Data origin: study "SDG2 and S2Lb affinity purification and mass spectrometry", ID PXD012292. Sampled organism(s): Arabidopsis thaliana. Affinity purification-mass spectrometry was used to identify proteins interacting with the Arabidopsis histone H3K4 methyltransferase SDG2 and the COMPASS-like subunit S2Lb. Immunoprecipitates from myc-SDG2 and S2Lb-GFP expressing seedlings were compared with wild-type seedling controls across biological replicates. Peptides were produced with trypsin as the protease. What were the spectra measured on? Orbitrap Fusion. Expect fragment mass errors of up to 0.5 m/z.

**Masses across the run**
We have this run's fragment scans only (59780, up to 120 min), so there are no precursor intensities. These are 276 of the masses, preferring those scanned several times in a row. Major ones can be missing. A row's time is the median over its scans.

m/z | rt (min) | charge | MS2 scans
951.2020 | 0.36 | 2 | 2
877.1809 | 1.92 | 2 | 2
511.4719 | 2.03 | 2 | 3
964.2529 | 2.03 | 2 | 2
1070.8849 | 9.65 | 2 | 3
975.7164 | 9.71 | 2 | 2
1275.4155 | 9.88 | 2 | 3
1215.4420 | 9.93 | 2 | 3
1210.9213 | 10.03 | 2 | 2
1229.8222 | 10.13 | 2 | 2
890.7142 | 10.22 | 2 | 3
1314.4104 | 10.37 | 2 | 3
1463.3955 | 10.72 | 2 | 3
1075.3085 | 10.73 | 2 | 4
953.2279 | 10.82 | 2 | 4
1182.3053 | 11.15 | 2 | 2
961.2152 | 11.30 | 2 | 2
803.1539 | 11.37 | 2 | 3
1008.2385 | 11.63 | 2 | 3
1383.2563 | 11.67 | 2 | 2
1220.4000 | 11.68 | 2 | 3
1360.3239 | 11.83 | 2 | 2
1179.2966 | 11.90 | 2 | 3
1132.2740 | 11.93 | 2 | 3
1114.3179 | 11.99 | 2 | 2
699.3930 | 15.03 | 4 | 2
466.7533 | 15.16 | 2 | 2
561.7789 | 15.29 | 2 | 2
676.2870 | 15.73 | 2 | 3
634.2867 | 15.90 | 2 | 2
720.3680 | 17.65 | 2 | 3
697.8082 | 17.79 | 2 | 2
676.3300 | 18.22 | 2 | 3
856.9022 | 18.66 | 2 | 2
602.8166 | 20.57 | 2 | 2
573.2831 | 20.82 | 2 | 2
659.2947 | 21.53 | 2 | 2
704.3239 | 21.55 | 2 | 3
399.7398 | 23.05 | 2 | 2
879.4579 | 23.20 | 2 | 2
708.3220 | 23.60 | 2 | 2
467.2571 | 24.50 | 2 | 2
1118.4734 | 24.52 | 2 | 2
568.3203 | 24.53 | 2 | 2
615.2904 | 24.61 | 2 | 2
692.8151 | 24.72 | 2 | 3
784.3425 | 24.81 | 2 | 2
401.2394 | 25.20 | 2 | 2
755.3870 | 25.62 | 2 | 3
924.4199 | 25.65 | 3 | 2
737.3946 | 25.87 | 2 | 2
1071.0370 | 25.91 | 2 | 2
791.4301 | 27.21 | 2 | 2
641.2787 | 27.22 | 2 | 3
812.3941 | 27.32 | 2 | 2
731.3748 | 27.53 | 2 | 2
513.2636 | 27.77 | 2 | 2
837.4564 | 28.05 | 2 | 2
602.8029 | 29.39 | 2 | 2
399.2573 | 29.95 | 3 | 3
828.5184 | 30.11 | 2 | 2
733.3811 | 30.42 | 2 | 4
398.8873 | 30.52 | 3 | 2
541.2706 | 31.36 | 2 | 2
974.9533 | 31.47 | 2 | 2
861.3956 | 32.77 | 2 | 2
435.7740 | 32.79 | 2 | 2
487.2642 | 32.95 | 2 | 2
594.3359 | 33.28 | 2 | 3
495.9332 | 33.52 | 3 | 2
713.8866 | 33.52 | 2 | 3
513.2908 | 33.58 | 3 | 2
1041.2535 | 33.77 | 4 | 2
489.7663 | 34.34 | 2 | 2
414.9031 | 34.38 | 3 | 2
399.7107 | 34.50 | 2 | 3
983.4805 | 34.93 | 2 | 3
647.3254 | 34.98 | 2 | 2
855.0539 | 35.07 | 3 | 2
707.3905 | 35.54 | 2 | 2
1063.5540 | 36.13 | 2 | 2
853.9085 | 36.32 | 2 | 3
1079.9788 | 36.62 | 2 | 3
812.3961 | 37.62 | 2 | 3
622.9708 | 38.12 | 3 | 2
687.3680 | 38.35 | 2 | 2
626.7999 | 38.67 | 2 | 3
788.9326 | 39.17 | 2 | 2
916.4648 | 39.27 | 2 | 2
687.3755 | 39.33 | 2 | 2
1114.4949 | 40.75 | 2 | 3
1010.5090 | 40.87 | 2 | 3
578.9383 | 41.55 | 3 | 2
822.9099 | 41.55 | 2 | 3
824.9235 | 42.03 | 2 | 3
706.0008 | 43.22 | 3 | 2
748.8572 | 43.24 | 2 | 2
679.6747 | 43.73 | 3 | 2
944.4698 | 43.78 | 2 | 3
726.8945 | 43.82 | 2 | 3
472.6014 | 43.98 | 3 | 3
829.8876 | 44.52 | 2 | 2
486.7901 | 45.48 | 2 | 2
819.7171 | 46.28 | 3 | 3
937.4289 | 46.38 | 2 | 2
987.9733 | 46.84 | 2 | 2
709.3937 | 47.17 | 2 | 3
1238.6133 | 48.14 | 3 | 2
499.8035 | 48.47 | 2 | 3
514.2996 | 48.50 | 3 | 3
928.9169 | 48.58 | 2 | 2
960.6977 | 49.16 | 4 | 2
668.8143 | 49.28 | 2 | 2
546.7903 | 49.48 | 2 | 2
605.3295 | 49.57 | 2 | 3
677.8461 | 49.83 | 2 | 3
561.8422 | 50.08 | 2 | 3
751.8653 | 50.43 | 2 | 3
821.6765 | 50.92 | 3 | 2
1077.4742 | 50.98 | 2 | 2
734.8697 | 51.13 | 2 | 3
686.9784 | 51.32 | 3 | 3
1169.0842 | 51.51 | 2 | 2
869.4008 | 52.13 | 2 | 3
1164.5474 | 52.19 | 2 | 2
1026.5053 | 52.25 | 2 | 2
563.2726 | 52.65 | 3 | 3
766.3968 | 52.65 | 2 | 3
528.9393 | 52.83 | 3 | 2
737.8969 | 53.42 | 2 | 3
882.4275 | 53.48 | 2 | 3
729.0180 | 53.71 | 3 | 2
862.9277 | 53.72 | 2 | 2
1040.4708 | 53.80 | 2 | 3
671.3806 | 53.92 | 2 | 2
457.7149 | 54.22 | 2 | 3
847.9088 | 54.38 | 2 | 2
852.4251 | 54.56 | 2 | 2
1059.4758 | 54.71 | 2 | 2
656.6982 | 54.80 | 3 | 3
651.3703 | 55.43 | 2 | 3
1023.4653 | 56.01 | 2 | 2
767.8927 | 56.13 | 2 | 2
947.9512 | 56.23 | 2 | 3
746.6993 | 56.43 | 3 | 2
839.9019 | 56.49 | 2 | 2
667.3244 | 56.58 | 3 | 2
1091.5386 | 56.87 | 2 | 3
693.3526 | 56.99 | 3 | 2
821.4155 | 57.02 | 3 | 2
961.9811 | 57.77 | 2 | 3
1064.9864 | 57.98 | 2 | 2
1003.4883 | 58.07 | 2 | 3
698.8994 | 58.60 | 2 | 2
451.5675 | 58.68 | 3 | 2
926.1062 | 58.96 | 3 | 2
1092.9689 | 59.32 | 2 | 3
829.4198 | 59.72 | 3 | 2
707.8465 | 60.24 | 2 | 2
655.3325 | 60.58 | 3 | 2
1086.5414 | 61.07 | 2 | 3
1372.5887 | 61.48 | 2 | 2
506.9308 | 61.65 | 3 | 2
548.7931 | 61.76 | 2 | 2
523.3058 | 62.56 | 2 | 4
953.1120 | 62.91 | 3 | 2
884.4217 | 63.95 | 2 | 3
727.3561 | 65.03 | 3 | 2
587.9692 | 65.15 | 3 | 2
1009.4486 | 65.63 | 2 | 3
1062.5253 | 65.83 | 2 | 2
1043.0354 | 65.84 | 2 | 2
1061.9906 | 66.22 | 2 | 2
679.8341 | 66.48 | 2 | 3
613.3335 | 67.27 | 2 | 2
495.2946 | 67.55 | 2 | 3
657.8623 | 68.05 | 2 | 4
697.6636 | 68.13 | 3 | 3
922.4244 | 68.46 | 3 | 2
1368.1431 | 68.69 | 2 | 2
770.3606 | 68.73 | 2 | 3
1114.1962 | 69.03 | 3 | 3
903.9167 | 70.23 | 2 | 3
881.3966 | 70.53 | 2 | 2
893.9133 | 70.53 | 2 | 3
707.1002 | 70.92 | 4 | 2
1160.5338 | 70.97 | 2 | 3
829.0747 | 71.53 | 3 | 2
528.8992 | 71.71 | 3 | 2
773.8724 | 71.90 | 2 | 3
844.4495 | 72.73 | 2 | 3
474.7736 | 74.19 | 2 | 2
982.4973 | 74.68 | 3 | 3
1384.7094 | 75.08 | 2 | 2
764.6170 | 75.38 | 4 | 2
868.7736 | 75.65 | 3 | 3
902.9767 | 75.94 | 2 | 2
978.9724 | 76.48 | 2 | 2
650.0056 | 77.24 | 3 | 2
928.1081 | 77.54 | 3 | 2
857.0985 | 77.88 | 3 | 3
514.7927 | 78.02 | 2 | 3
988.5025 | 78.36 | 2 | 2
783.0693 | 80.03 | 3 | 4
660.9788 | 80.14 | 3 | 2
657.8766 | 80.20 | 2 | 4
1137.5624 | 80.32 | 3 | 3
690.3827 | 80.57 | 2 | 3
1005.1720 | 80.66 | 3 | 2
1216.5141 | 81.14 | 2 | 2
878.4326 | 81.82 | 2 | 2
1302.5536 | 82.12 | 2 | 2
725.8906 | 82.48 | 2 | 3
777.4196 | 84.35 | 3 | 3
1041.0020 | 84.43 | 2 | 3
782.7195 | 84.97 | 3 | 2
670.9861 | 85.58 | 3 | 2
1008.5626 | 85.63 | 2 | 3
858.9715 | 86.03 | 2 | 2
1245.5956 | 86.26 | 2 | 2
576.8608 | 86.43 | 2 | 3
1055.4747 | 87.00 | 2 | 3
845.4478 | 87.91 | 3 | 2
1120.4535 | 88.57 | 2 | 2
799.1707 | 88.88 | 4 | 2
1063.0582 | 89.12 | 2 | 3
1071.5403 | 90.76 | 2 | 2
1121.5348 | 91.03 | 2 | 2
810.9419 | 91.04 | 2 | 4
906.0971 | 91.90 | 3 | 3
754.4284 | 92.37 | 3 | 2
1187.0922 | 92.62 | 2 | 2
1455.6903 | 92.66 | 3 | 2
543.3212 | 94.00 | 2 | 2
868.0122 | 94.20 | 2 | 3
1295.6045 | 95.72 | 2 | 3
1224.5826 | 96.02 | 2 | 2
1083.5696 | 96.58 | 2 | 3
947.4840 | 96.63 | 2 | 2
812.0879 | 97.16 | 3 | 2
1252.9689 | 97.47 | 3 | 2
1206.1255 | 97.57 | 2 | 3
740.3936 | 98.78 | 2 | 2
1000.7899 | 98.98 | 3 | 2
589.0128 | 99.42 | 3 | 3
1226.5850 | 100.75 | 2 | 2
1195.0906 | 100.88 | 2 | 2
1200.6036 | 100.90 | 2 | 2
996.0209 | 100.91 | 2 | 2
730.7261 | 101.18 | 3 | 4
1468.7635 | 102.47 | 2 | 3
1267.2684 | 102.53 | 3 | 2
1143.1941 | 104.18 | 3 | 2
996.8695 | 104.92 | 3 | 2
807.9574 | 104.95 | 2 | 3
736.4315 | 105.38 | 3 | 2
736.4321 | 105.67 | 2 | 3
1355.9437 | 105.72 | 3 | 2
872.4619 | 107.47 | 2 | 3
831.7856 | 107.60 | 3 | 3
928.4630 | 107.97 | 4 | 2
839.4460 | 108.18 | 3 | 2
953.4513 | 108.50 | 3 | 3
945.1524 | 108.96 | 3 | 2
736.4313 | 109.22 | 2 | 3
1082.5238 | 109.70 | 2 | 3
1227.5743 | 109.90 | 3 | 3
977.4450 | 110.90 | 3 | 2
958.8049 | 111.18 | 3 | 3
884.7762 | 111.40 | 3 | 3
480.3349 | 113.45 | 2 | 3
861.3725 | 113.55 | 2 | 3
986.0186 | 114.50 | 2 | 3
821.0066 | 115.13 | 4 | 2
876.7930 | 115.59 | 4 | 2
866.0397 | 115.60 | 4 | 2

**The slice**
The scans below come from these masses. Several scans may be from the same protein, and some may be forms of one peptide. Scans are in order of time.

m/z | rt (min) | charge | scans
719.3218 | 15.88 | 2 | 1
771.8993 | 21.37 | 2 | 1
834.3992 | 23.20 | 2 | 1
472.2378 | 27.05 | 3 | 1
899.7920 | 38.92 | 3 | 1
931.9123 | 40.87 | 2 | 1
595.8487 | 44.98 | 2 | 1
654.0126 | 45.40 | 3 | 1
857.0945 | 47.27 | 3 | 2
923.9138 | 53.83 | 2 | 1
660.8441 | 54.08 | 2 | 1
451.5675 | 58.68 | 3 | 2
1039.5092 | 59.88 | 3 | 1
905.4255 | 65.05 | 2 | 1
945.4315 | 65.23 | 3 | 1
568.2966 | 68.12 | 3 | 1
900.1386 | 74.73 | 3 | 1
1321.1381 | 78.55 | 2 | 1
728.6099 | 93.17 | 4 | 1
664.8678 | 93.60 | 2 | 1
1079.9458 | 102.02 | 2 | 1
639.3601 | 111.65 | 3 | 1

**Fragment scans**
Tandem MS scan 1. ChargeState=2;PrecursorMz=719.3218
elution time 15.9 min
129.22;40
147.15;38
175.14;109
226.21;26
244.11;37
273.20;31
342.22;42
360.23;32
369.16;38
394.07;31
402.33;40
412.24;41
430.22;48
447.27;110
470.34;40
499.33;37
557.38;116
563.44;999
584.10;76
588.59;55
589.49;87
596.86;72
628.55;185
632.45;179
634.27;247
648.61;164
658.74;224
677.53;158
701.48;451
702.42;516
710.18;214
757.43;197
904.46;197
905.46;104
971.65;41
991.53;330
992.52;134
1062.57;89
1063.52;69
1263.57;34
Annotation:
- 369.16: y3 +GHR
- 470.34: y4 +T
- 557.38: y5 +S
- 757.43: y7 +AE
- 904.46: y8 +F
- 991.53: y9 +S
- 1062.57: y10 +A
- 447.27: b5
- 244.11: b3-H2O
- 430.22: b5-NH3
- 147.15: a2
- 175.14: b2 or y1
- 632.45: y12^2 or b13^2
- 710.18: precursor-H2O^2
- 905.46: y8 M+1
- 992.52: y9 M+1
- 1063.52: y10 M+1
Top candidate: SSSNASFAESTGHR
Probability: 99%

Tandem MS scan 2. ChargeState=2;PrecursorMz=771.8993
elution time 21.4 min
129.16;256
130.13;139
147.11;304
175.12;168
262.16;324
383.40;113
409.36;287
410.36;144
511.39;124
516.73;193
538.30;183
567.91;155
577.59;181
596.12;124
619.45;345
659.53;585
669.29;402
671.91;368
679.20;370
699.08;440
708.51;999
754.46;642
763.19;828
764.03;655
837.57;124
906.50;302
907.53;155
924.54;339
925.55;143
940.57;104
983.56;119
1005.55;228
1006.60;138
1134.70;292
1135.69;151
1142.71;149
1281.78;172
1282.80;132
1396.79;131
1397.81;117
Annotation:
- 147.11: y1 +K
- 262.16: y2 +D
- 409.36: y3 +F
- 619.45: y5 +PL
- 906.50: y8 +EAS
- 1005.55: y9 +V
- 1142.71: y10 +H
- 679.20: y12^2 +QS
- 538.30: b5
- 837.57: b8 +VEA
- 924.54: b9 +S
- 511.39: b10^2 +P
- 1134.70: b11 +L
- 567.91: b11^2
- 1281.78: b12 +F
- 1396.79: b13 +D
- 129.16: y1-H2O
- 383.40: b4-H2O
- 699.08: b13^2 or y13-H2O^2
- 763.19: precursor-H2O^2
- 925.55: b9 M+1
- 1006.60: y9 M+1
- 1135.69: b11 M+1
- 1282.80: b12 M+1
- 1397.81: b13 M+1
Top candidate: KGQSHVEASPLFDK
Probability: 99%

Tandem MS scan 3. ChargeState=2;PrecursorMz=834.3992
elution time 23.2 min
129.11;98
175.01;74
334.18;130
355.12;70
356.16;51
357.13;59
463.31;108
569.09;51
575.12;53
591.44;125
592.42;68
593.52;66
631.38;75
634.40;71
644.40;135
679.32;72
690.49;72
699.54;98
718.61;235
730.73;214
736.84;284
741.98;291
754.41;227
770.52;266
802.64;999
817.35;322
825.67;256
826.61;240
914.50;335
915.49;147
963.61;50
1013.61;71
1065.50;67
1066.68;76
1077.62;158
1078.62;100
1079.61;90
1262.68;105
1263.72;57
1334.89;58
Annotation:
- 175.01: y1 +R
- 817.35: y7
- 914.50: y8 +P
- 1077.62: y9 +Y
- 1334.89: y11 +EK
- 334.18: b3 +M[+15.9949]SV
- 463.31: b4 +E
- 591.44: b5 +K
- 754.41: b6 +Y
- 825.67: precursor-H2O^2
- 915.49: y8 M+1
- 1078.62: y9 M+1
Top candidate: M[+15.9949]SVEKYPNNPM[+15.9949]LGR
Probability: 99%

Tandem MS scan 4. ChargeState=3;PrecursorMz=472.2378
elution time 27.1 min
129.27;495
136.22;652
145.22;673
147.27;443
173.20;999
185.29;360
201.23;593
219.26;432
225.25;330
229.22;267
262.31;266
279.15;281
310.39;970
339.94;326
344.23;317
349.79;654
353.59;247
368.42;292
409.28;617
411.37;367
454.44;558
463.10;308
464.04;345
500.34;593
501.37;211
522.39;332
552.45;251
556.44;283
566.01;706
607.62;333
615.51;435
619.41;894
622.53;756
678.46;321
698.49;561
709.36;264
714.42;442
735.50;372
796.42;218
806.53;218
Against scan 2, this peptide measures about 128.09 Da lighter. Recurring here: scan 2's y1, y2, y3 and y5. Moved by the same mass, divided by the ion's charge: scan 2's b8 to 709.36 (b7 here), b9 to 796.42 (b8 here), y12^2 to 615.51 (y11^2 here).
Annotation:
- 147.27: y1 +K
- 262.31: y2 +D
- 409.28: y3 +F
- 522.39: y4 +L
- 619.41: y5 +P
- 353.59: y6^2 +S
- 615.51: y11^2
- 709.36: b7
- 796.42: b8 +S
- 129.27: y1-H2O
Top candidate: GQSHVEASPLFDK
Probability: 99%

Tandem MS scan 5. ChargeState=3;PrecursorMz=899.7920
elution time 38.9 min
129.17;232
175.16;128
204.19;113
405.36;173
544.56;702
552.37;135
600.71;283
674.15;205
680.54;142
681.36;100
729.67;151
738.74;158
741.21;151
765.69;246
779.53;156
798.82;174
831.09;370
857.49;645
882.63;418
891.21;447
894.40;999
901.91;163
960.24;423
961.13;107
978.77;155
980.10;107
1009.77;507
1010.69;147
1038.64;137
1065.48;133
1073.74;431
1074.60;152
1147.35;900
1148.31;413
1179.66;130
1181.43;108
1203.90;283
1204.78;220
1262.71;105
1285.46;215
Annotation:
- 175.16: y1 +R
- 544.56: y10^2
- 674.15: y13^2 +GSD
- 738.74: y14^2 +E
- 831.09: y16^2 +GK
- 960.24: y18^2 +EE
- 1009.77: y19^2 +V
- 1073.74: y20^2 +Q
- 1147.35: y21^2 +F
- 1203.90: y22^2 +I
- 1285.46: y23^2 +Y
- 405.36: b3 +KYI
- 552.37: b4 +F
- 680.54: b5 +Q
- 779.53: b6 +V
- 857.49: y23^3 or y8-NH3
Top candidate: KYIFQVEEGKEGSDGRPSVGPVYR
Probability: 99%

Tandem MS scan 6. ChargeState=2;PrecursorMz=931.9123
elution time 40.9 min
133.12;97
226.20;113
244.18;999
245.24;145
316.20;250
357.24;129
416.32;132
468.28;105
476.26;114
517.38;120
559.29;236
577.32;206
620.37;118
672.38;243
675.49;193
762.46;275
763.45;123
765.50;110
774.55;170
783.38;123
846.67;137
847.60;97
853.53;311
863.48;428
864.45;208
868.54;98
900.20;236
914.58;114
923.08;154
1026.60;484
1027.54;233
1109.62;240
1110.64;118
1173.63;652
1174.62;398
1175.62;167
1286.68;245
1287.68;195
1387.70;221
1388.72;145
Annotation:
- 244.18: y2 +PK
- 416.32: y4 +GD
- 517.38: y5 +T
- 675.49: y7 +GT
- 762.46: y8 +S
- 863.48: y9 +T
- 1026.60: y10 +Y
- 1173.63: y11 +M[+15.9949]
- 1286.68: y12 +I
- 1387.70: y13 +T
- 774.55: y14^2 +C[+57.0215]
- 316.20: b3 +SDI
- 476.26: b4 +C[+57.0215]
- 577.32: b5 +T
- 226.20: y2-H2O
- 765.50: y14-H2O^2
- 559.29: b5-H2O
- 672.38: b6-H2O
- 923.08: precursor-H2O^2
- 763.45: y8 M+1
- 864.45: y9 M+1
- 1027.54: y10 M+1
- 1174.62: y11 M+1
- 1287.68: y12 M+1
- 1388.72: y13 M+1
Top candidate: SDIC[+57.0215]TIM[+15.9949]YTSGTTGDPK
Probability: 99%

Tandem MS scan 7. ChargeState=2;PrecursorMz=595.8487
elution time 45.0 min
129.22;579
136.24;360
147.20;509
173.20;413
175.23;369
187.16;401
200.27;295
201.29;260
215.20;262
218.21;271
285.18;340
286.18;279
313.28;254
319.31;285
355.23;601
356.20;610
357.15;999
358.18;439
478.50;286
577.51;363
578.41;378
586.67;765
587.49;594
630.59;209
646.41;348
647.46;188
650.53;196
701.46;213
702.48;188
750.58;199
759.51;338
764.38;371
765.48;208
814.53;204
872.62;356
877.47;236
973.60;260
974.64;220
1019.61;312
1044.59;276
Annotation:
- 147.20: y1 +K
- 218.21: y2 +A
- 319.31: y3 +T
- 646.41: b5
- 759.51: b6 +L
- 872.62: b7 +L
- 973.60: b8 +T
- 1044.59: b9 +A
- 200.27: y2-H2O
- 129.22: a1
- 586.67: precursor-H2O^2
- 647.46: b5 M+1
Top candidate: RLFNDLLTAK
Probability: 99%

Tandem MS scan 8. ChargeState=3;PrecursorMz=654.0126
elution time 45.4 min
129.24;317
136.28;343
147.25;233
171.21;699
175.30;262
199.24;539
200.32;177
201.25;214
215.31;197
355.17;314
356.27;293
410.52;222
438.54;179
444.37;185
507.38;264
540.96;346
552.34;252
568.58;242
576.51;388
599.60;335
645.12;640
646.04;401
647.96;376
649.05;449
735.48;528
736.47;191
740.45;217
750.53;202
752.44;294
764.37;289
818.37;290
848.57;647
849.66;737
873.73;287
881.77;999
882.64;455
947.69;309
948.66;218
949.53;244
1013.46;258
Annotation:
- 147.25: y1 +K
- 552.34: y4 +EEM[+15.9949]
- 752.44: y6 +SL
- 1013.46: y8 +NM[+15.9949]
- 507.38: y8^2
- 881.77: y15^2
- 199.24: b2 +VV
- 735.48: b7
- 848.57: b8 +L
- 947.69: b9 +V
- 129.24: y1-H2O
- 171.21: a2
- 736.47: b7 M+1
- 948.66: b9 M+1
Top candidate: VVPRPSVLVNM[+15.9949]SLEEM[+15.9949]K
Probability: 99%

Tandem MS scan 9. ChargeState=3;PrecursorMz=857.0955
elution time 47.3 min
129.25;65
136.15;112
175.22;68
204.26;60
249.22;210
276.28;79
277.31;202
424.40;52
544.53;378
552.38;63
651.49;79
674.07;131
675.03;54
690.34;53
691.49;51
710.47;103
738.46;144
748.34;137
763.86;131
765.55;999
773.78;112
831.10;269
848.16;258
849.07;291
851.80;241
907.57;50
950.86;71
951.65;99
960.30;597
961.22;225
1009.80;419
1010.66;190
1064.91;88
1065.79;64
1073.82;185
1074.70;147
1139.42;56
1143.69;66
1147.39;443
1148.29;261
Compared with scan 5, this peptide measures about 128.09 Da lighter. Shared peaks include that scan's y10^2, y13^2, y14^2, y16^2, y18^2, y19^2, y20^2 and y21^2. Shifted by that mass: that scan's b3 to 277.31 (b2 here), b4 to 424.40 (b3 here), b5 to 552.38 (b4 here), b6 to 651.49 (b5 here).
Annotation:
- 175.22: y1 +R
- 690.34: y6
- 544.53: y10^2
- 674.07: y13^2 +GSD
- 738.46: y14^2 +E
- 831.10: y16^2 +GK
- 960.30: y18^2 +EE
- 1009.80: y19^2 +V
- 1073.82: y20^2 +Q
- 1147.39: y21^2 +F
- 277.31: b2 +YI
- 424.40: b3 +F
- 552.38: b4 +Q
- 651.49: b5 +V
- 848.16: b15^2
- 249.22: a2
- 136.15: imm(Y)
Top candidate: YIFQVEEGKEGSDGRPSVGPVYR
Probability: 99%

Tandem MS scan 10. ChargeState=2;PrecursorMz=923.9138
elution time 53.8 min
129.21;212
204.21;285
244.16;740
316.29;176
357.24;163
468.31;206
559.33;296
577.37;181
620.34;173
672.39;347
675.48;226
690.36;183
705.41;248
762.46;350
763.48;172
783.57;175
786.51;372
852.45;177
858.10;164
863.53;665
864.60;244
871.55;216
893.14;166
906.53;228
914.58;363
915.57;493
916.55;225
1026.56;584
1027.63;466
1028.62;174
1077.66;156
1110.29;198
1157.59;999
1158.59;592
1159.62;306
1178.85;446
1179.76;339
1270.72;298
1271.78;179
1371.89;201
Compared with scan 6, the neutral mass is about 16.00 Da lighter. The peaks in common include scan 6's b3, b5, y2, y7, y8, y9 and y10. Moved by the same mass: that scan's y11 to 1157.59, y12 to 1270.72, y13 to 1371.89.
Annotation:
- 244.16: y2 +PK
- 675.48: y7
- 762.46: y8 +S
- 863.53: y9 +T
- 1026.56: y10 +Y
- 1157.59: y11 +M
- 1270.72: y12 +I
- 1371.89: y13 +T
- 316.29: b3 +SDI
- 577.37: b5 +C[+57.0215]T
- 690.36: b6 +I
- 129.21: y1-H2O
- 871.55: y16-H2O^2
- 559.33: b5-H2O
- 672.39: b6-H2O
- 914.58: precursor-H2O^2
- 763.48: y8 M+1
- 864.60: y9 M+1
- 1027.63: y10 M+1
- 1158.59: y11 M+1
- 1271.78: y12 M+1
Top candidate: SDIC[+57.0215]TIMYTSGTTGDPK
Probability: 99%

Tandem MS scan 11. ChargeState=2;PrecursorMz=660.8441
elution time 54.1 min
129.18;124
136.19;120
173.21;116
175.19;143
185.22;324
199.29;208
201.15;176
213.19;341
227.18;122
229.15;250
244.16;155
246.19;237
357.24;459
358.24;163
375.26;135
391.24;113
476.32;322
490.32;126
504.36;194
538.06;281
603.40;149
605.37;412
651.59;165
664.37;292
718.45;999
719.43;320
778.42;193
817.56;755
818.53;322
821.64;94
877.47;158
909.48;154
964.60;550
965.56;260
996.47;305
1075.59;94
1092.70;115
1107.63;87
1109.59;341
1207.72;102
Annotation:
- 175.19: y1 +R
- 246.19: y2 +A
- 375.26: y3 +E
- 476.32: y4 +T
- 605.37: y5 +E
- 718.45: y6 +L
- 817.56: y7 +V
- 964.60: y8 +F
- 1092.70: y9 +Q
- 1207.72: y10 +D
- 229.15: b2 +LD
- 357.24: b3 +Q
- 504.36: b4 +F
- 603.40: b5 +V
- 1075.59: b9
- 538.06: y9-H2O^2
- 201.15: a2
- 719.43: y6 M+1
- 818.53: y7 M+1
- 965.56: y8 M+1
Top candidate: LDQFVLETEAR
Probability: 99%

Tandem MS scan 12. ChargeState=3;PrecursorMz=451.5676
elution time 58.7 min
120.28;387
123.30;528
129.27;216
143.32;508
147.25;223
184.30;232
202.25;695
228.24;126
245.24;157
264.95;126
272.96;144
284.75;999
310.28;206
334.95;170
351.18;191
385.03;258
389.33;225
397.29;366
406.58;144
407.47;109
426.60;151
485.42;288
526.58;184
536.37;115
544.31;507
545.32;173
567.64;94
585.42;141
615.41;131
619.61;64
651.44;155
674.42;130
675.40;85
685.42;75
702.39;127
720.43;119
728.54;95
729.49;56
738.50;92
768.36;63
Annotation:
- 147.25: y1 +K
- 310.28: y2 +Y
- 397.29: y3 +S
- 544.31: y4 +F
- 272.96: y4^2
- 615.41: y5 +A
- 702.39: y6 +S
- 389.33: b3 +KFI
- 536.37: b4 +F
- 651.44: b5 +D
- 738.50: b6 +S
- 685.42: y6-NH3
- 720.43: b6-H2O
- 120.28: imm(F)
- 545.32: y4 M+1
Top candidate: KFIFDSAFSYK
Probability: 99%

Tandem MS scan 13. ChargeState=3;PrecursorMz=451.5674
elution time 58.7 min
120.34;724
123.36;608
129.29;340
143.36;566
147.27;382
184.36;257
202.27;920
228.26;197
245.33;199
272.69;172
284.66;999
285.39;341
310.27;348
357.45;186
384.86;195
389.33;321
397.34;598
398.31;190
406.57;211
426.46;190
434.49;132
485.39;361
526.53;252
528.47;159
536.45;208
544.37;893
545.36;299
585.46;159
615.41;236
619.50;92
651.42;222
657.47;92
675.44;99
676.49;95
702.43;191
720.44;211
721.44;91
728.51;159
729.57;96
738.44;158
Same precursor as scan 12 and at about the same time. Shared peaks include scan 12's b6, y1, y2, y3, y4, y4^2, y5 and y6.
Annotation:
- 147.27: y1 +K
- 310.27: y2 +Y
- 397.34: y3 +S
- 544.37: y4 +F
- 272.69: y4^2
- 615.41: y5 +A
- 702.43: y6 +S
- 389.33: b3 +KFI
- 536.45: b4 +F
- 651.42: b5 +D
- 738.44: b6 +S
- 720.44: b6-H2O
- 120.34: imm(F)
- 398.31: y3 M+1
- 545.36: y4 M+1
- 721.44: b6-H2O M+1
Top candidate: KFIFDSAFSYK
Probability: 99%

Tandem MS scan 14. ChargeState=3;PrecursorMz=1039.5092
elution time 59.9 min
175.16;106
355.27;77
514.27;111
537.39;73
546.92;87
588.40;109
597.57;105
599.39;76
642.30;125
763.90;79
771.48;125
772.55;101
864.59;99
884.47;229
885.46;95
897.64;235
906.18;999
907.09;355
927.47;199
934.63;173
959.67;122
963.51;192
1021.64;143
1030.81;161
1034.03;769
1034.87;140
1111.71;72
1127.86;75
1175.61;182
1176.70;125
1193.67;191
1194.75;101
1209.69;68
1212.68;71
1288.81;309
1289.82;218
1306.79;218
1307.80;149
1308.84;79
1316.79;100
Annotation:
- 175.16: y1 +R
- 514.27: y4 +SHD
- 642.30: y5 +Q
- 771.48: y6 +E
- 884.47: y7 +L
- 1111.71: y9 +NI
- 1212.68: y10 +T
- 906.18: y15^2
- 864.59: b8
- 963.51: b9 +V
- 546.92: b10^2 +E
- 1193.67: b11 +T
- 597.57: b11^2
- 1306.79: b12 +I
- 1175.61: b11-H2O
- 1288.81: b12-H2O
- 885.46: y7 M+1
- 1176.70: b11-H2O M+1
- 1194.75: b11 M+1
- 1289.82: b12-H2O M+1
- 1307.80: b12 M+1
Top candidate: EIATAHQLVETIPEQEDTNILEQSHDR
Probability: 90%

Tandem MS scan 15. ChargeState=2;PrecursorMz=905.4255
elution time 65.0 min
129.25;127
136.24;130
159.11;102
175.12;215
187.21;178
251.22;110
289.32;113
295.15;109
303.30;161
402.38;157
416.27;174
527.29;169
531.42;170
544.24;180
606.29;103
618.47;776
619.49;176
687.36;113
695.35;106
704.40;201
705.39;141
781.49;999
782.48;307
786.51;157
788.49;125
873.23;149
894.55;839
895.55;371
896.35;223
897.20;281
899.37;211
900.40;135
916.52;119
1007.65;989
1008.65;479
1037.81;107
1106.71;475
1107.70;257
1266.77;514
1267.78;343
Annotation:
- 175.12: y1 +R
- 303.30: y2 +Q
- 402.38: y3 +V
- 531.42: y4 +E
- 618.47: y5 +S
- 781.49: y6 +Y
- 894.55: y7 +L
- 1007.65: y8 +L
- 1106.71: y9 +V
- 1266.77: y10 +C[+57.0215]
- 187.21: b2 +DA
- 416.27: b4 +ND
- 544.24: b5 +Q
- 704.40: b6 +C[+57.0215]
- 916.52: b8 +VL
- 527.29: b5-NH3
- 687.36: b6-NH3
- 899.37: b8-NH3
- 159.11: a2
- 136.24: imm(Y)
- 619.49: y5 M+1
- 782.48: y6 M+1
- 895.55: y7 M+1
- 900.40: b8-NH3 M+1
- 1008.65: y8 M+1
- 1107.70: y9 M+1
- 1267.78: y10 M+1
Top candidate: DANDQC[+57.0215]VLLYSEVQR
Probability: 99%

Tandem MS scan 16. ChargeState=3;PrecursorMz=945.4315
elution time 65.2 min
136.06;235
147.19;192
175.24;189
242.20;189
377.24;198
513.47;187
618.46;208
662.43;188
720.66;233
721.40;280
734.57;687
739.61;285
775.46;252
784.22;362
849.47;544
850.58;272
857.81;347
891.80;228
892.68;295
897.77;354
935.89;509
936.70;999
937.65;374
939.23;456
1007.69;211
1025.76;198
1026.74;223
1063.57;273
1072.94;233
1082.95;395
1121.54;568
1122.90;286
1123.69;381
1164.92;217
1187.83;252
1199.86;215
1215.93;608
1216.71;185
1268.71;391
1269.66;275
Annotation:
- 147.19: y1 +K
- 721.40: y6
- 849.47: y8 +GA
- 1121.54: y11 +GQS
- 1268.71: y12 +F
- 1072.94: y19^2
- 1122.90: y20^2 +T
- 1215.93: y22^2 +GQ
- 897.77: y24^3 +PY
- 242.20: b3 +SGP
- 734.57: b13^2
- 784.22: b14^2 +V
- 857.81: b15^2 +F
- 377.24: a4
- 1063.57: a10 or y19-H2O^2
- 136.06: imm(Y)
- 850.58: y8 M+1
- 1269.66: y12 M+1
Top candidate: SGPYGQTFRPDNFVFGQSGAGNNW[+31.9898]AK
Probability: 35%

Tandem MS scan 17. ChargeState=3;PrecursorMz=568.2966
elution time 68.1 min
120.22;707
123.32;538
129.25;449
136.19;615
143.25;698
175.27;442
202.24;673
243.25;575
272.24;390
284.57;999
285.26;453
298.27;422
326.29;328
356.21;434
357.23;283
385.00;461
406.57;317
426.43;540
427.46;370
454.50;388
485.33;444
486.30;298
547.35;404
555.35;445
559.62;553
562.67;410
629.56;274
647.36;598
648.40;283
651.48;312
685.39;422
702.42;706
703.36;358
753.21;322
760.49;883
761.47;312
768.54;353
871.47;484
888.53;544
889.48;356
Annotation:
- 647.36: y5
- 760.49: y6 +L
- 888.53: y7 +Q
- 243.25: b2 +NQ
- 356.21: b3 +I
- 555.35: b5 +AQ
- 702.42: b6 +F
- 562.67: precursor-H2O^3
- 120.22: imm(F)
- 648.40: y5 M+1
- 703.36: b6 M+1
- 761.47: y6 M+1
- 889.48: y7 M+1
Top candidate: NQIAQFLQLDQEQK
Probability: 99%

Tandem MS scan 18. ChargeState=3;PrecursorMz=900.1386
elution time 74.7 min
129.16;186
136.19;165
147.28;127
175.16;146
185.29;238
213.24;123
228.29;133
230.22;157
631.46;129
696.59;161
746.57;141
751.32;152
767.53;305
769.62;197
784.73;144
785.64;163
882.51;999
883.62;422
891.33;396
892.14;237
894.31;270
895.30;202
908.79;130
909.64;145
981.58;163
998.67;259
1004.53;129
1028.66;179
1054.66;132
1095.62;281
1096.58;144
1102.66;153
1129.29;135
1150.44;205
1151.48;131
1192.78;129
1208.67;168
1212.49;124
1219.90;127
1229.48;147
Annotation:
- 147.28: y1 +K
- 882.51: y8
- 981.58: y9 +V
- 1095.62: y10 +N
- 1208.67: y11 +L
- 1129.29: y21^2
- 213.24: b2 +VI
- 696.59: b13^2
- 129.16: y1-H2O
- 1054.66: b10-H2O
- 185.29: a2
- 894.31: precursor-H2O^3
- 136.19: imm(Y)
- 883.62: y8 M+1
- 1096.58: y10 M+1
Top candidate: VITKPLTM[+15.9949]ATFGDVLNVPSYDSVSK
Probability: 90%

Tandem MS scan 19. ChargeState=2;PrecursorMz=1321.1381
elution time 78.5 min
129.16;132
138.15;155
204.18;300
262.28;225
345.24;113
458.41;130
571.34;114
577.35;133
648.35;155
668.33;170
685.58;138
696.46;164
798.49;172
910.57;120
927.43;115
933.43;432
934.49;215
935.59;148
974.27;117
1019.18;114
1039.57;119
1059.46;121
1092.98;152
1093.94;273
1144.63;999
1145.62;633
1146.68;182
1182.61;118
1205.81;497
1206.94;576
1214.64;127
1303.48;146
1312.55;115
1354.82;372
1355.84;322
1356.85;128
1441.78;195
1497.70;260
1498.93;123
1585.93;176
Annotation:
- 262.28: y2 +SR
- 577.35: y5 +AED
- 648.35: y6 +A
- 933.43: y9 +PST
- 1144.63: y11 +PN
- 1354.82: y13 +PI
- 1441.78: y14 +S
- 1585.93: y16 +GS
- 345.24: b4
- 458.41: b5 +L
- 571.34: b6 +L
- 685.58: b7 +N
- 798.49: b8 +L
- 927.43: b9 +E
- 1497.70: b15
- 668.33: b7-NH3
- 910.57: b9-NH3
- 1039.57: b10-NH3
- 1182.61: b12-H2O
- 1312.55: precursor-H2O^2
- 934.49: y9 M+1
- 1145.62: y11 M+1
- 1355.84: y13 M+1
Top candidate: SDAALLNLEEGSSPIPNPSTAAEDSR
Probability: 99%

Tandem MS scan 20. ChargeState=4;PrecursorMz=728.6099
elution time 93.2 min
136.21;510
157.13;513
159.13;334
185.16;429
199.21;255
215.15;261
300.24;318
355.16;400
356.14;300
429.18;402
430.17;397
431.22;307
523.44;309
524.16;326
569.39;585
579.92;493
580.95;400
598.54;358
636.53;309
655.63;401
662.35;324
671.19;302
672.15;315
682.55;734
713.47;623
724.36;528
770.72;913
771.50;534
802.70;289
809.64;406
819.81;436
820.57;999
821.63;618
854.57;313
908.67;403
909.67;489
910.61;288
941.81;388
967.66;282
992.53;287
Annotation: none made
Top candidate: no confident match

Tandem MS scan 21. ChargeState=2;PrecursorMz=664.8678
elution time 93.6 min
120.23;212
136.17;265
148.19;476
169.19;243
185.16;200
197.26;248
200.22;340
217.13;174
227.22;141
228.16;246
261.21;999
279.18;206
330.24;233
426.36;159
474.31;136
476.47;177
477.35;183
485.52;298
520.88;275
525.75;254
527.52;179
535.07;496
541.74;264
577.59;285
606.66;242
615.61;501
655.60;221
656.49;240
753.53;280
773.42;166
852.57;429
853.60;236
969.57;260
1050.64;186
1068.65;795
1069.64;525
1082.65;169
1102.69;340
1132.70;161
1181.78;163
Annotation:
- 148.19: y1 +E
- 261.21: y2 +L
- 477.35: y4 +SE
- 1132.70: y10
- 615.61: y11^2 +P
- 197.26: b2 +VP
- 753.53: b7
- 852.57: b8 +V
- 1068.65: b10 +SE
- 535.07: b10^2
- 1181.78: b11 +L
- 1050.64: b10-H2O
- 169.19: a2
- 853.60: b8 M+1
- 1069.64: b10 M+1
Top candidate: VPSLKDLVSELE
Probability: 99%

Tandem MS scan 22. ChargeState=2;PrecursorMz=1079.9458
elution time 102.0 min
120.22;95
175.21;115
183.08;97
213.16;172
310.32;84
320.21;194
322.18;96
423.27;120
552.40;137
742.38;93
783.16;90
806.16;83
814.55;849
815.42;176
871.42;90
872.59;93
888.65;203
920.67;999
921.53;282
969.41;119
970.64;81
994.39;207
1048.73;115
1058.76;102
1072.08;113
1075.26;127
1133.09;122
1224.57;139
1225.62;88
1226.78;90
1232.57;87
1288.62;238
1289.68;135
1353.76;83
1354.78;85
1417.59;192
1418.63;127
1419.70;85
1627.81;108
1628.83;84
Annotation:
- 175.21: y1 +R
- 322.18: y2 +F
- 969.41: y7
- 1288.62: y10 +GM[+15.9949]D
- 1417.59: y11 +E
- 1627.81: y13 +PI
- 814.55: y13^2
- 920.67: y15^2 +PD
- 994.39: y16^2 +F
- 320.21: b3 +DGF
- 742.38: b7
- 871.42: b8 +E
- 1075.26: b10 +GM[+15.9949]
- 120.22: imm(F)
- 1289.68: y10 M+1
- 1418.63: y11 M+1
- 1628.83: y13 M+1
Top candidate: DGFPDPIEGM[+15.9949]DSC[+57.0215]WDVFR
Probability: 99%

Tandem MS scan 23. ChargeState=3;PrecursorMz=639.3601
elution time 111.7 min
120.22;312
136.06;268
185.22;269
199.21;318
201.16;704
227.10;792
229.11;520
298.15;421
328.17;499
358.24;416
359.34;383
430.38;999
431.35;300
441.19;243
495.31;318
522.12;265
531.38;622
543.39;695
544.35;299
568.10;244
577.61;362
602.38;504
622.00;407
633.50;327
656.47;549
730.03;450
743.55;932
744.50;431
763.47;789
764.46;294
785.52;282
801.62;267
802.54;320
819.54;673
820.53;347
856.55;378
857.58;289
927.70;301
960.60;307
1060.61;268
Annotation:
- 359.34: y3 +LAR
- 430.38: y4 +A
- 543.39: y5 +L
- 656.47: y6 +L
- 743.55: y7 +S
- 856.55: y8 +L
- 927.70: y9 +A
- 577.61: y11^2 +PE
- 763.47: b6
- 495.31: b8^2 +PE
- 1060.61: b9 +A
- 622.00: b11-H2O^2
- 522.12: b9-H2O^2 or b4
- 633.50: precursor-H2O^3
- 120.22: imm(F)
- 431.35: y4 M+1
- 544.35: y5 M+1
- 744.50: y7 M+1
- 764.46: b6 M+1
Top candidate: QM[+15.9949]FVQLPEALSLLALAR
Probability: 99%

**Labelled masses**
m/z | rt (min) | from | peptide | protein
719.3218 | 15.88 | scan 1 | SSSNASFAESTGHR | KIN14A
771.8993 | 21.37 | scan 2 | KGQSHVEASPLFDK | LACS4
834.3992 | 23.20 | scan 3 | M[+15.9949]SVEKYPNNPM[+15.9949]LGR | LACS4
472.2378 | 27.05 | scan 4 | GQSHVEASPLFDK | LACS4
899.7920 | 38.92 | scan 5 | KYIFQVEEGKEGSDGRPSVGPVYR | LACS4
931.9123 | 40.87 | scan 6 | SDIC[+57.0215]TIM[+15.9949]YTSGTTGDPK | LACS4 (or a close relative)
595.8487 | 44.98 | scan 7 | RLFNDLLTAK | KIN14A
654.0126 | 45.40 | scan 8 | VVPRPSVLVNM[+15.9949]SLEEM[+15.9949]K | KIN14A
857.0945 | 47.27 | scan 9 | YIFQVEEGKEGSDGRPSVGPVYR | LACS4
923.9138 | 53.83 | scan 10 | SDIC[+57.0215]TIMYTSGTTGDPK | LACS4 (or a close relative)
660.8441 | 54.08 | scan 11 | LDQFVLETEAR | KIN14A
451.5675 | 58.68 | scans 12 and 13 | KFIFDSAFSYK | LACS4
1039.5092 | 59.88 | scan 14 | EIATAHQLVETIPEQEDTNILEQSHDR | KIN14A
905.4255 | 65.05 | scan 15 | DANDQC[+57.0215]VLLYSEVQR | KIN14A
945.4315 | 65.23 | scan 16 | SGPYGQTFRPDNFVFGQSGAGNNW[+31.9898]AK (only a guess) | TUBB3, if the peptide is right
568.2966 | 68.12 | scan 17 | NQIAQFLQLDQEQK | KIN14A
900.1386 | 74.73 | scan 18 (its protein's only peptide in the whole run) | VITKPLTM[+15.9949]ATFGDVLNVPSYDSVSK | MPPalpha2 (rests on one peptide)
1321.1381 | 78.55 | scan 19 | SDAALLNLEEGSSPIPNPSTAAEDSR | KIN14A
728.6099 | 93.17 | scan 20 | unassigned | -
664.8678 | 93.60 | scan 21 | VPSLKDLVSELE | KIN14A
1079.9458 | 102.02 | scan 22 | DGFPDPIEGM[+15.9949]DSC[+57.0215]WDVFR | LACS4
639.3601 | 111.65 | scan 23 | QM[+15.9949]FVQLPEALSLLALAR | KIN14A

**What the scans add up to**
- Scans 1, 7, 8, 11, 14, 15, 17, 19, 21 and 23: 10 peptides of Kinesin-like protein KIN-14A (KIN14A, Q9LX99). These scans cover residues 23-36, 111-121, 131-140, 503-517, 552-565, 1038-1063, 1122-1148, 1209-1242 and 1262-1273 of its 1273 residues.
- Scans 2, 3, 4, 5, 6, 9, 10, 12, 13 and 22: 8 peptides of Long chain acyl-CoA synthetase 4 (LACS4, Q9T0A0). These scans cover residues 6-29, 35-66, 223-239, 345-355 and 361-374 of its 666 residues. 1 of the peptides could also come from a close relative.